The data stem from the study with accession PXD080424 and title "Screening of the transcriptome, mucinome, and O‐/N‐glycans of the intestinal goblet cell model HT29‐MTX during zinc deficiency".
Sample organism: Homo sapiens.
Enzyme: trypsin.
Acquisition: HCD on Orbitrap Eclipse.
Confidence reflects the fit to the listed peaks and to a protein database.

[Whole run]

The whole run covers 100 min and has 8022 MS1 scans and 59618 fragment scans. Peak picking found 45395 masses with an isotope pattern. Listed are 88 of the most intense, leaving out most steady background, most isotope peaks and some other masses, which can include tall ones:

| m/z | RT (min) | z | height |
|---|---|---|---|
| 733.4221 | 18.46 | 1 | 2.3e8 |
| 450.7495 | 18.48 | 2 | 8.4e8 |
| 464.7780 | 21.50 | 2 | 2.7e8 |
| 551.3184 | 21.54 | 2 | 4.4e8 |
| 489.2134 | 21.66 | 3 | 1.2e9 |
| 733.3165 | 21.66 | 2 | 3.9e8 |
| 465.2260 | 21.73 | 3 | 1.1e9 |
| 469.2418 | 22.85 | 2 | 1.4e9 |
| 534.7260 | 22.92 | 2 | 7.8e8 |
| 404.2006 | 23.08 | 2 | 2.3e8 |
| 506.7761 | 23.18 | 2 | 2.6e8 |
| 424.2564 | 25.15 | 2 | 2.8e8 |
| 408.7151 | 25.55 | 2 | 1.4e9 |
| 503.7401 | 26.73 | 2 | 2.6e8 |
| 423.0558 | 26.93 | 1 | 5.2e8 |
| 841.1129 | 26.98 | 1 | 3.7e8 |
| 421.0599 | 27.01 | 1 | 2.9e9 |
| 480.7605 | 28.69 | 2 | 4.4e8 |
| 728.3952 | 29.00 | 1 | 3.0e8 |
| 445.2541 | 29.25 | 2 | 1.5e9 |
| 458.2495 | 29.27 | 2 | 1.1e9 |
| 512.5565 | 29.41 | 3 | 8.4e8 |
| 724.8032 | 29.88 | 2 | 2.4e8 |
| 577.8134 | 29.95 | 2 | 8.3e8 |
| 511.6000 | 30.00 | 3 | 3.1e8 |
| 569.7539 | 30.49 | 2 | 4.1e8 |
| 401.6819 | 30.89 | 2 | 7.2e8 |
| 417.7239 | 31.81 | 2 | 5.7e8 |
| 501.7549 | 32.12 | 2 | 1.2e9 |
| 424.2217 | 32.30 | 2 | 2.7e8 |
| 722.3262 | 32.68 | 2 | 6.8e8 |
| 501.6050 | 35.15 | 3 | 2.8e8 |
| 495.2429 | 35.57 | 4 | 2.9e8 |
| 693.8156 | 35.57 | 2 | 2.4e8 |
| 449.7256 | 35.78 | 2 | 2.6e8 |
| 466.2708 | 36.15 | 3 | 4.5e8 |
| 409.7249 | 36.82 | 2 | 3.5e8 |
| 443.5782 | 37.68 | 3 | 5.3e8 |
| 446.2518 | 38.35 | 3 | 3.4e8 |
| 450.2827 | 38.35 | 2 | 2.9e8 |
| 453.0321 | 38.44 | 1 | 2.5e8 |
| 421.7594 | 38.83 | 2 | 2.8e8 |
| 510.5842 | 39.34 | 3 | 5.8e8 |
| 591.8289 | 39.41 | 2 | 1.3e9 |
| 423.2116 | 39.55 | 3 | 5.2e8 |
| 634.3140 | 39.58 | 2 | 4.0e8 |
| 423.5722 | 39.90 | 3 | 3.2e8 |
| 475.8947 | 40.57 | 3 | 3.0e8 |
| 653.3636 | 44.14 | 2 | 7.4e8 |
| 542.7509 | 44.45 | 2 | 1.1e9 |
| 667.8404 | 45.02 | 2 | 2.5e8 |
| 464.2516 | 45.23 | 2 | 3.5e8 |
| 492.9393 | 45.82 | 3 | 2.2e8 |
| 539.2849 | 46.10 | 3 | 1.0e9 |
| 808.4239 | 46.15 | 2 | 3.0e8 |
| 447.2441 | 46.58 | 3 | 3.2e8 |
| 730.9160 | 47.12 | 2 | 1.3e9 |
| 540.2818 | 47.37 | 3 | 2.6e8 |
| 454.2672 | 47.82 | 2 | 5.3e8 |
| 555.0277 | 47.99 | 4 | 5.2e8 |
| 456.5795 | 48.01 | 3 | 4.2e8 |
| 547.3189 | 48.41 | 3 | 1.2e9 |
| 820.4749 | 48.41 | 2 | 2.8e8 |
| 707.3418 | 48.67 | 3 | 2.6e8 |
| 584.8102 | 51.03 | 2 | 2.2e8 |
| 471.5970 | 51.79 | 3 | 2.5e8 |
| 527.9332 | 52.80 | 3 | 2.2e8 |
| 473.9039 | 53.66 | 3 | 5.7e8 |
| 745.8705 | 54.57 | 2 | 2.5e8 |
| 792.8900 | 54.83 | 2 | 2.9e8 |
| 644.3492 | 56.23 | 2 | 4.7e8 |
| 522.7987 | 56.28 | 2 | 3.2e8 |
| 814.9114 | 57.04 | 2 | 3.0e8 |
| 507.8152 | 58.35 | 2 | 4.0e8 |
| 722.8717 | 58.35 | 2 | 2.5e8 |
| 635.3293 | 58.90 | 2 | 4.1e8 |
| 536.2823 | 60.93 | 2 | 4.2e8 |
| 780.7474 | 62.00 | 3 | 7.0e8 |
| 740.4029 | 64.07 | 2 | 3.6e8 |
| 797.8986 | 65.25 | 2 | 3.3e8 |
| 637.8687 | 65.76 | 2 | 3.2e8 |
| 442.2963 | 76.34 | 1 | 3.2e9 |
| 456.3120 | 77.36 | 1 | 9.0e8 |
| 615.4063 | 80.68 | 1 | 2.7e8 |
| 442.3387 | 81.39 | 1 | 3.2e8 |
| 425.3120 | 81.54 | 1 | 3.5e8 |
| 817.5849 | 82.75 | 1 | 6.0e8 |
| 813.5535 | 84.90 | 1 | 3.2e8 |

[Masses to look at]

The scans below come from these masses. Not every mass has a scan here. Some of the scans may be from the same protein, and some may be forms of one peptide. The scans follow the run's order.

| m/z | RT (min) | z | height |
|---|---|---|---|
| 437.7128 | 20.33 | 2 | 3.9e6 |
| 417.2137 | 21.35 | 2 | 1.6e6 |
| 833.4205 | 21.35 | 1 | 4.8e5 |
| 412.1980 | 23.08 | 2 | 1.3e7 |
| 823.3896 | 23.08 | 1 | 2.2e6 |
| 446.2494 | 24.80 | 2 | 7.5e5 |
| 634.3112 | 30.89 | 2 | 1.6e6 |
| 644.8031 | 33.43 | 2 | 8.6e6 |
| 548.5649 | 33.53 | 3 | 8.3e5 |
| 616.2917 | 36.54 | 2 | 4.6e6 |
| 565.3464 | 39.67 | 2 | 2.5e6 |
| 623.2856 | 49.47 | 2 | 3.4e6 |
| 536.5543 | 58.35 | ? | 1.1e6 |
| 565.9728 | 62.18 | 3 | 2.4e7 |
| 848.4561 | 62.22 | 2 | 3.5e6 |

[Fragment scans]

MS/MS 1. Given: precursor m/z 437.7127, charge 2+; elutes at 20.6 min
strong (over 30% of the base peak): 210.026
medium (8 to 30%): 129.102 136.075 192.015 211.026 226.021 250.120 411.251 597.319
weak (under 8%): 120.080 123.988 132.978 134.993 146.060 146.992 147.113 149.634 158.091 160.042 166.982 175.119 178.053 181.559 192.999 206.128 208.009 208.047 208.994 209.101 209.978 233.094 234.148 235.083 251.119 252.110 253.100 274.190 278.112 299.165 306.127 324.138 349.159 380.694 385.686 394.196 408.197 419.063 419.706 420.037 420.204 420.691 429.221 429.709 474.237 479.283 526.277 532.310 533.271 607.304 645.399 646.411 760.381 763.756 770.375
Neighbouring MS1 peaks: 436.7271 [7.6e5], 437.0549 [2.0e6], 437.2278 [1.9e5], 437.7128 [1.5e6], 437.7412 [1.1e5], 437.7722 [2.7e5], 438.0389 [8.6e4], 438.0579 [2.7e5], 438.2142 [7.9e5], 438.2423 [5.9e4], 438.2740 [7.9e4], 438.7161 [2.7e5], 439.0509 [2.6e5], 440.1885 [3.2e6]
Identified fragments: 175.12 y1 +R; 274.19 y2 +V; 411.25 y3 +H; 526.28 y4 +D; 597.32 y5 +A; 299.17 y5²⁺; 760.38 y6 +Y; 380.69 y6²⁺; 278.11 b2 +NY; 349.16 b3 +A; 158.09 y1-NH3; 250.12 a2; 136.08 imm. Y
Peptide: NYADHVR
Confidence: high
Other candidates: nothing close
Protein: Oxaloacetate tautomerase FAHD1, mitochondrial (FAHD1, Q6P587)

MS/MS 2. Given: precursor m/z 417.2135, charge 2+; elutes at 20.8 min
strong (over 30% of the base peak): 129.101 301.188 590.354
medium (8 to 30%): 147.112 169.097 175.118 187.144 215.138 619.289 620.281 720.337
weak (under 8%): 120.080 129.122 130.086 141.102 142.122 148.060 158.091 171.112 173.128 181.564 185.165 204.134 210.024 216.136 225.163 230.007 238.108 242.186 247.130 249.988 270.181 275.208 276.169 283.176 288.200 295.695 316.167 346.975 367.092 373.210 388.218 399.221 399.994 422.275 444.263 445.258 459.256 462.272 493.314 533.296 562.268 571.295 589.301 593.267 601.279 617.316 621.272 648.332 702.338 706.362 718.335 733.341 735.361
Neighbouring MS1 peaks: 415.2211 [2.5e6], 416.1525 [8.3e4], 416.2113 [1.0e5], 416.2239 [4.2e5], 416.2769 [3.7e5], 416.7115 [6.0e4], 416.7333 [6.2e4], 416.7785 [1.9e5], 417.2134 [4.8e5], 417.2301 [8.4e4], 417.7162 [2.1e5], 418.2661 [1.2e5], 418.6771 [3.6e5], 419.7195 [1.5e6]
Identified fragments: 147.11 y1 +K; 204.13 y2 +G; 301.19 y3 +P; 388.22 y4 +S; 459.26 y5 +A; 562.27 y6 +C; 619.29 y7 +G; 720.34 y8 +T; 215.14 b2 +IT; 129.10 y1-H2O; 130.09 y1-NH3; 283.18 y3-H2O; 601.28 y7-H2O; 187.14 a2
Peptide: ITGCASPGK
Confidence: high
Other candidates: nothing close
Protein: T-complex protein 1 subunit delta (CCT4, P50991)

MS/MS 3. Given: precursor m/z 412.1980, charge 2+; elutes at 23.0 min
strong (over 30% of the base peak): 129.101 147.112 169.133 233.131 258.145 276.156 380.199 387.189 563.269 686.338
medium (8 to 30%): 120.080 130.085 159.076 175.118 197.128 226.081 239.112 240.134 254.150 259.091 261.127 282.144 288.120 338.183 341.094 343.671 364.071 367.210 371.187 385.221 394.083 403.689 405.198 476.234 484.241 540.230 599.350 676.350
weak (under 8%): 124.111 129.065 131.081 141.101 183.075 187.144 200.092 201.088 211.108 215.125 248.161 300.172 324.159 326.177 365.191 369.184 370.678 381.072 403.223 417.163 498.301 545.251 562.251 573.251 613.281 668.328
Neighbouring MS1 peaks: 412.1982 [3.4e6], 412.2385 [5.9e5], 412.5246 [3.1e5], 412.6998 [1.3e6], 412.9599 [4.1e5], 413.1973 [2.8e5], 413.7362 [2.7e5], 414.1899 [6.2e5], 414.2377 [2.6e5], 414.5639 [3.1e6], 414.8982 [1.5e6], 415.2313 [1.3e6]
Identified fragments: 147.11 y1 +K; 276.16 y2 +E; 405.20 y3 +E; 476.23 y4 +A; 563.27 y5 +S; 676.35 y6 +L; 261.13 b2 +M(ox)L; 129.10 y1-H2O; 130.09 y1-NH3; 258.15 y2-H2O; 387.19 y3-H2O; 545.25 y5-H2O; 197.13 b2-CH4SO; 484.24 b5-CH4SO; 613.28 b6-CH4SO; 233.13 a2; 380.20 precursor-CH4SO²⁺; 403.69 precursor-NH3²⁺; 131.08 int(SA-CO); 159.08 int(SA); 183.08 int(AE-H2O); 201.09 int(AE); 259.09 int(EE); 288.12 int(SAE); 417.16 int(SAEE)
Peptide: M(ox)LSAEEK
Confidence: high
Other candidates: nothing close
Protein: Hemoglobin fetal subunit beta (P02081, Bos taurus) (or a close relative), a common contaminant

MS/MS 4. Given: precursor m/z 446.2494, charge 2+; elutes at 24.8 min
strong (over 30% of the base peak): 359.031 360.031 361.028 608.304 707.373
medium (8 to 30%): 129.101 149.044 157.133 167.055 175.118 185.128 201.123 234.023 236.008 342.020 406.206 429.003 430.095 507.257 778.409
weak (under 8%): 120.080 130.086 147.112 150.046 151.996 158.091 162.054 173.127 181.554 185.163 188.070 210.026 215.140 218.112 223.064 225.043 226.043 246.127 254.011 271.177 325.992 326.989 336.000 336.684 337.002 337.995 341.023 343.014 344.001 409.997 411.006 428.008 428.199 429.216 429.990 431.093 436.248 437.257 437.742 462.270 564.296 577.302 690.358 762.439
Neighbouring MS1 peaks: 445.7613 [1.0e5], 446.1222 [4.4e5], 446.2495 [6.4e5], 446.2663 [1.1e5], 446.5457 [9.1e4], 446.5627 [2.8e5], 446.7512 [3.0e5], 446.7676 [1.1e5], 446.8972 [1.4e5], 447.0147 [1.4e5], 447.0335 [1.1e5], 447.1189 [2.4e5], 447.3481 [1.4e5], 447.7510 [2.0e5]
Identified fragments: 175.12 y1 +R; 406.21 y4 +SGS; 507.26 y5 +T; 608.30 y6 +T; 707.37 y7 +V; 778.41 y8 +A; 185.13 b2 +LA; 158.09 y1-NH3; 157.13 a2; 437.74 precursor-NH3²⁺
Peptide: LAVTTSGSR
Confidence: high
Other candidates: nothing close
Protein: Prothrombin (F2, P00735, Bos taurus), a common contaminant

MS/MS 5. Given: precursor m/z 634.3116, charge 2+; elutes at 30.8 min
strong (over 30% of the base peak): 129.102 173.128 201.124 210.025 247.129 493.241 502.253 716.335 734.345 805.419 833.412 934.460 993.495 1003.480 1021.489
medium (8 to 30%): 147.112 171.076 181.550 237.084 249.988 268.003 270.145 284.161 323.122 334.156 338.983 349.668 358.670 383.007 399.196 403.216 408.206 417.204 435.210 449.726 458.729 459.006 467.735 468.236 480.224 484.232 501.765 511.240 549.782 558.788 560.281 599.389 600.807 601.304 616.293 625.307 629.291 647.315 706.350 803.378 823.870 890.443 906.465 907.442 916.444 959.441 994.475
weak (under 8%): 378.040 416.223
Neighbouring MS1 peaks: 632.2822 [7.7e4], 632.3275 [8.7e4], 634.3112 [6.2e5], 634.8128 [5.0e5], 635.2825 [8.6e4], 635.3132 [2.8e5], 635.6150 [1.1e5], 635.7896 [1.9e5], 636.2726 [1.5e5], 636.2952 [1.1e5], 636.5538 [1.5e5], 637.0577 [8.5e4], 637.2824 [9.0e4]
Identified fragments: 247.13 y2 +LD; 334.16 y3 +S; 435.21 y4 +T; 416.22 b4; 560.28 b6 +SG; 647.32 b7 +S; 734.35 b8 +S; 833.41 b9 +V; 417.20 b9²⁺; 934.46 b10 +T; 467.74 b10²⁺; 1021.49 b11 +S; 511.24 b11²⁺; 399.20 b4-NH3; 629.29 b7-H2O; 716.34 b8-H2O; 358.67 b8-H2O²⁺; 408.21 b9-H2O²⁺; 916.44 b10-H2O; 458.73 b10-H2O²⁺; 1003.48 b11-H2O; 502.25 b11-H2O²⁺; 558.79 b12-H2O²⁺; 706.35 a8; 805.42 a9; 906.47 a10; 993.50 a11; 625.31 precursor-H2O²⁺; 173.13 int(VT-CO); 201.12 int(VT); 468.24 b10²⁺ iso1
Peptide: SRTASGSSVTSLD
Confidence: high
Other candidates: nothing close
Protein: Protein NDRG1 (NDRG1, Q92597)

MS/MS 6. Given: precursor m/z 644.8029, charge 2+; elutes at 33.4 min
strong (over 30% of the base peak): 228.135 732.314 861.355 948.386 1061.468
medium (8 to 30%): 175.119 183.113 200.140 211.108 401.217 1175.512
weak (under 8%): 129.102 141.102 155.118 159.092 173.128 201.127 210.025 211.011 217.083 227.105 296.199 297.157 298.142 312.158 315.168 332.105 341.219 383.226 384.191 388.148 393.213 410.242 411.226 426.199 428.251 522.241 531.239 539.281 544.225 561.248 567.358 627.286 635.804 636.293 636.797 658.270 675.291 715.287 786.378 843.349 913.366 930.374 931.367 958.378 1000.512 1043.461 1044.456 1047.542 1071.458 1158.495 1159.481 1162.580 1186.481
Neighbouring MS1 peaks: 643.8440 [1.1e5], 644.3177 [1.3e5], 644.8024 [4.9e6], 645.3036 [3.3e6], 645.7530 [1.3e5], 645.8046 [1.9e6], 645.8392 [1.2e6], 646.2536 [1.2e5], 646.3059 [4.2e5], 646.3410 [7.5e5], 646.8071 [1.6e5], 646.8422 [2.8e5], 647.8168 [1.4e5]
Identified fragments: 175.12 y1 +R; 401.22 y3 +PE; 561.25 y4 +C(cam); 675.29 y5 +N; 732.31 y6 +G; 861.36 y7 +E; 948.39 y8 +S; 1061.47 y9 +I; 531.24 y9²⁺; 1175.51 y10 +N; 228.14 b2 +IN; 341.22 b3 +I; 428.25 b4 +S; 384.19 y3-NH3; 544.23 y4-NH3; 658.27 y5-NH3; 715.29 y6-NH3; 843.35 y7-H2O; 930.37 y8-H2O; 931.37 y8-NH3; 1043.46 y9-H2O; 1158.50 y10-NH3; 211.11 b2-NH3; 410.24 b4-H2O; 411.23 b4-NH3; 539.28 b5-H2O; 200.14 a2; 635.80 precursor-H2O²⁺; 636.29 precursor-NH3²⁺; 217.08 int(SE); 227.11 int(PE); 297.16 int(NIS-H2O); 315.17 int(NIS); 332.11 int(GNC(cam)); 388.15 int(SEGN); 636.80 precursor-NH3²⁺ iso1; 1044.46 y9-H2O iso1
Peptide: INISEGNC(cam)PER
Confidence: high
Other candidates: nothing close
Protein: Poly(rC)-binding protein 1 (PCBP1, Q15365) (or a close relative)

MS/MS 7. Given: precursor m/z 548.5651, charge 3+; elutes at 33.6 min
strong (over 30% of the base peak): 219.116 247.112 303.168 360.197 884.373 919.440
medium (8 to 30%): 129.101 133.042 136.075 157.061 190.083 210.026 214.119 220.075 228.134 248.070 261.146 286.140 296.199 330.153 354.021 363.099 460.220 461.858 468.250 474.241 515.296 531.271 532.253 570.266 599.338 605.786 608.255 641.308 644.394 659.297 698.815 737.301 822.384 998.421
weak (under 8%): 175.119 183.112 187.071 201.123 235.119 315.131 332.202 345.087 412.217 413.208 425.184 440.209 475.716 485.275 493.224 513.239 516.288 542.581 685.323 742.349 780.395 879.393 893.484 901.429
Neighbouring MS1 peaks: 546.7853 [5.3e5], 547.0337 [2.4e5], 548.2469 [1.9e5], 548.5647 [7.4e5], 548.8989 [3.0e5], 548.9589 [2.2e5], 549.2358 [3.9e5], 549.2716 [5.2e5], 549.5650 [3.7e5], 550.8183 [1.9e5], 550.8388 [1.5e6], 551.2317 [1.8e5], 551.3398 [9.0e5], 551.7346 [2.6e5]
Identified fragments: 261.15 y2 +LE; 513.24 y4 +HD; 685.32 y6 +AT; 822.38 y7 +H; 919.44 y8 +P; 460.22 y8²⁺; 570.27 y10²⁺ +GY; 605.79 y11²⁺ +A; 641.31 y12²⁺ +A; 698.82 y13²⁺ +D; 742.35 y14²⁺ +S; 248.07 b2 +C(cam)S; 363.10 b3 +D; 901.43 y8-H2O; 345.09 b3-H2O; 133.04 a1; 220.08 a2; 425.18 int(ATHD); 659.30 int(PHATHD); 136.08 imm. Y
Peptide: C(cam)SDAAGYPHATHDLE
Confidence: high
Other candidates: nothing close
Protein: Poly(rC)-binding protein 1 (PCBP1, Q15365)

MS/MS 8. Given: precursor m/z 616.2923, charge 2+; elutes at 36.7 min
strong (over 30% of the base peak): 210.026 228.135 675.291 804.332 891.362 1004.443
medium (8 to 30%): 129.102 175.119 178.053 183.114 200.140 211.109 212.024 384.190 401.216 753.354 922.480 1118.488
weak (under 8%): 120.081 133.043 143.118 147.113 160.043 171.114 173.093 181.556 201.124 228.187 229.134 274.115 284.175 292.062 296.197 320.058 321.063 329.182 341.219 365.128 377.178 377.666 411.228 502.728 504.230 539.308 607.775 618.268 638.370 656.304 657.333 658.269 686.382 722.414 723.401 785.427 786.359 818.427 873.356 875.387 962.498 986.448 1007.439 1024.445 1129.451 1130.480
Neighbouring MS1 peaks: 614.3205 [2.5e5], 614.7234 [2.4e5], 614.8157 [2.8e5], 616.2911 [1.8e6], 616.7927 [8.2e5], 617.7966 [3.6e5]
Relative to scan 6, this peptide measures about 57.02 Da lighter. Recurring here: scan 6's b2, b3, y1 and y3. Shifted by that mass: scan 6's y5 to 618.27, y6 to 675.29, y7 to 804.33, y8 to 891.36, y9 to 1004.44.
Identified fragments: 175.12 y1 +R; 401.22 y3 +PE; 618.27 y5 +NC; 675.29 y6 +G; 804.33 y7 +E; 891.36 y8 +S; 1004.44 y9 +I; 502.73 y9²⁺; 1118.49 y10 +N; 228.14 b2 +IN; 341.22 b3 +I; 384.19 y3-NH3; 658.27 y6-NH3; 873.36 y8-H2O; 211.11 b2-NH3; 411.23 b4-NH3; 200.14 a2; 607.78 precursor-NH3²⁺; 183.11 int(IS-H2O); 201.12 int(IS)
Peptide: INISEGNCPER
Confidence: high
Other candidates: nothing close
Protein: Poly(rC)-binding protein 1 (PCBP1, Q15365) (or a close relative)

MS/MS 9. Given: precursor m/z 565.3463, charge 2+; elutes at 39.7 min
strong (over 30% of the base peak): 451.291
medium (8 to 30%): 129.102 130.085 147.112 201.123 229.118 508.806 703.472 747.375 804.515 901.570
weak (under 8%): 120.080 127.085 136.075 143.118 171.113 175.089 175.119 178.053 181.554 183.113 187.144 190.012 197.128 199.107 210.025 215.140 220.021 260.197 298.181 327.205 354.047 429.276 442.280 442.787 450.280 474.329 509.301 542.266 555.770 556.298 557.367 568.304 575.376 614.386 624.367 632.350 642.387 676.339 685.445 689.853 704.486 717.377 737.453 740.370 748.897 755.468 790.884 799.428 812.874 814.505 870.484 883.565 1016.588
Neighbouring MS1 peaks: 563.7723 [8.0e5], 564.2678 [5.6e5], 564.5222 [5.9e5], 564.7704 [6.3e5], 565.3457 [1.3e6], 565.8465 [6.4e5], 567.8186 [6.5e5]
Identified fragments: 147.11 y1 +K; 260.20 y2 +L; 474.33 y4 +TL; 575.38 y5 +T; 703.47 y6 +K; 804.52 y7 +T; 901.57 y8 +P; 451.29 y8²⁺; 1016.59 y9 +D; 508.81 y9²⁺; 229.12 b2 +LD; 870.48 b8; 129.10 y1-H2O; 130.09 y1-NH3; 557.37 y5-H2O; 883.57 y8-H2O; 442.28 y8-H2O²⁺; 201.12 a2; 171.11 int(PT-CO); 187.14 int(TL-CO); 197.13 int(TL-H2O); 199.11 int(PT); 215.14 int(TL); 327.21 int(PTK)
Peptide: LDPTKTTLLK
Confidence: high
Other candidates: nothing close
Protein: Protein NDRG1 (NDRG1, Q92597)

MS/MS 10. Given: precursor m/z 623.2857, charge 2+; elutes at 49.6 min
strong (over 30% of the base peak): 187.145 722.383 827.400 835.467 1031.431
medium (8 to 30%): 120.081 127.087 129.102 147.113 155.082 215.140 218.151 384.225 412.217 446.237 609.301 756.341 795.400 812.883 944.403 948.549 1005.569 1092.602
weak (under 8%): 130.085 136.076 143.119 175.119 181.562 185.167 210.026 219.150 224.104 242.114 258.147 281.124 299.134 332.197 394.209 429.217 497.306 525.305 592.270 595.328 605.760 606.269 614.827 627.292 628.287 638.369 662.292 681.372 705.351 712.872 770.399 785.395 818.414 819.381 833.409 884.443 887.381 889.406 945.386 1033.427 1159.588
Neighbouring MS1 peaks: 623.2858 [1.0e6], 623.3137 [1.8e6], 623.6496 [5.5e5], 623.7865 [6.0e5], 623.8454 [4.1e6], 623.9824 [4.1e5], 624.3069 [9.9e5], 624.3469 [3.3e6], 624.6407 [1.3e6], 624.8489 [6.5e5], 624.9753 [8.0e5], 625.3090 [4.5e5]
Identified fragments: 175.12 y1 +R; 627.29 y5; 756.34 y6 +E; 887.38 y7 +M; 944.40 y8 +G; 1031.43 y9 +S; 215.14 b2 +TL; 187.15 a2; 258.15 int(LSG); 136.08 imm. Y
Peptide: TLSGMESYCVR
Confidence: high
Other candidates: nothing close
Protein: T-complex protein 1 subunit delta (CCT4, P50991)

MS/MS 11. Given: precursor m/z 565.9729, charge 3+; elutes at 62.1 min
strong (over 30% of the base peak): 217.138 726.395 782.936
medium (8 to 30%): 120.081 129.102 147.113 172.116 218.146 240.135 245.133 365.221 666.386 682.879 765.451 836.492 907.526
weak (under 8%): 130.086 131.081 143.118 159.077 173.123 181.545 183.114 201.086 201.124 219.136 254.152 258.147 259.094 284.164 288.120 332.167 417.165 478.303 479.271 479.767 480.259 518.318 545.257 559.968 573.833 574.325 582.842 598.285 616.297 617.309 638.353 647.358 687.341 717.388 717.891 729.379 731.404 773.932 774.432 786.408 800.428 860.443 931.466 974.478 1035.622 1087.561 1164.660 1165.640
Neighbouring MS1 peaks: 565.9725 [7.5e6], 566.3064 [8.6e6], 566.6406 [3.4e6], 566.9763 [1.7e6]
Identified fragments: 147.11 y1 +K; 365.22 y3 +FA; 183.11 y3²⁺; 478.30 y4 +L; 666.39 y6 +TS; 765.45 y7 +V; 836.49 y8 +A; 907.53 y9 +A; 1035.62 y10 +K; 518.32 y10²⁺; 1164.66 y11 +E; 582.84 y11²⁺; 647.36 y12²⁺ +E; 682.88 y13²⁺ +A; 726.40 y14²⁺ +S; 782.94 y15²⁺ +L; 245.13 b2 +ML; 332.17 b3 +S; 931.47 b9; 129.10 y1-H2O; 130.09 y1-NH3; 201.12 y2-NH3; 573.83 y11-H2O²⁺; 574.33 y11-NH3²⁺; 638.35 y12-H2O²⁺; 717.39 y14-H2O²⁺; 717.89 y14-NH3²⁺; 773.93 y15-H2O²⁺; 774.43 y15-NH3²⁺; 217.14 a2; 559.97 precursor-H2O³⁺; 131.08 int(SA-CO); 159.08 int(SA); 201.09 int(AE); 240.14 int(EK-H2O); 258.15 int(EK); 259.09 int(EE); 288.12 int(SAE); 417.17 int(SAEE); 120.08 imm. F
Peptide: MLSAEEKAAVTSLFAK
Confidence: high
Other candidates: nothing close
Protein: Hemoglobin fetal subunit beta (P02081, Bos taurus) (or a close relative), a common contaminant

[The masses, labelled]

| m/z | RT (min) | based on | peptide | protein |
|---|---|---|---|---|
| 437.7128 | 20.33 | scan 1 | NYADHVR | FAHD1 |
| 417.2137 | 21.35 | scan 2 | ITGCASPGK | CCT4 |
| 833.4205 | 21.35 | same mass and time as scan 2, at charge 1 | ITGCASPGK | CCT4 |
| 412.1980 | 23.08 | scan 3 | M(ox)LSAEEK | Hemoglobin fetal subunit beta (P02081) of Bos taurus (or a close relative), a contaminant |
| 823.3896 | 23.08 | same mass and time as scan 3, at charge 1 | M(ox)LSAEEK | Hemoglobin fetal subunit beta (P02081) of Bos taurus (or a close relative), a contaminant |
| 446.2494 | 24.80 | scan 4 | LAVTTSGSR | F2 of Bos taurus, a contaminant |
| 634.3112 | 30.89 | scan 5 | SRTASGSSVTSLD | NDRG1 |
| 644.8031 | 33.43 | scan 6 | INISEGNC(cam)PER | PCBP1 (or a close relative) |
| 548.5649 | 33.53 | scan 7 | C(cam)SDAAGYPHATHDLE | PCBP1 |
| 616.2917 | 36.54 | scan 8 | INISEGNCPER | PCBP1 (or a close relative) |
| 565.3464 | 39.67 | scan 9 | LDPTKTTLLK | NDRG1 |
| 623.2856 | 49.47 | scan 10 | TLSGMESYCVR | CCT4 |
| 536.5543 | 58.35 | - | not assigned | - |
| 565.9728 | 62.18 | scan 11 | MLSAEEKAAVTSLFAK | Hemoglobin fetal subunit beta (P02081) of Bos taurus (or a close relative), a contaminant |
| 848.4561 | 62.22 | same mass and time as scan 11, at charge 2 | MLSAEEKAAVTSLFAK | Hemoglobin fetal subunit beta (P02081) of Bos taurus (or a close relative), a contaminant |

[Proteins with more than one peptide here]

- Scans 2 and 10: 2 peptides of T-complex protein 1 subunit delta (CCT4, P50991). These scans cover residues 376-384 and 442-452 of its 539 residues.
- Scans 3 and 11: 2 peptides of Hemoglobin fetal subunit beta (P02081, Bos taurus), a common contaminant. These scans cover residues 1-16 of its 145 residues.
- Scans 5 and 9: 2 peptides of Protein NDRG1 (NDRG1, Q92597). These scans cover residues 276-285 and 326-338 of its 394 residues.
- Scans 6, 7 and 8: 2 peptides of Poly(rC)-binding protein 1 (PCBP1, Q15365). These scans cover residues 47-57 and 201-215 of its 356 residues. 1 of the peptides could also come from a close relative.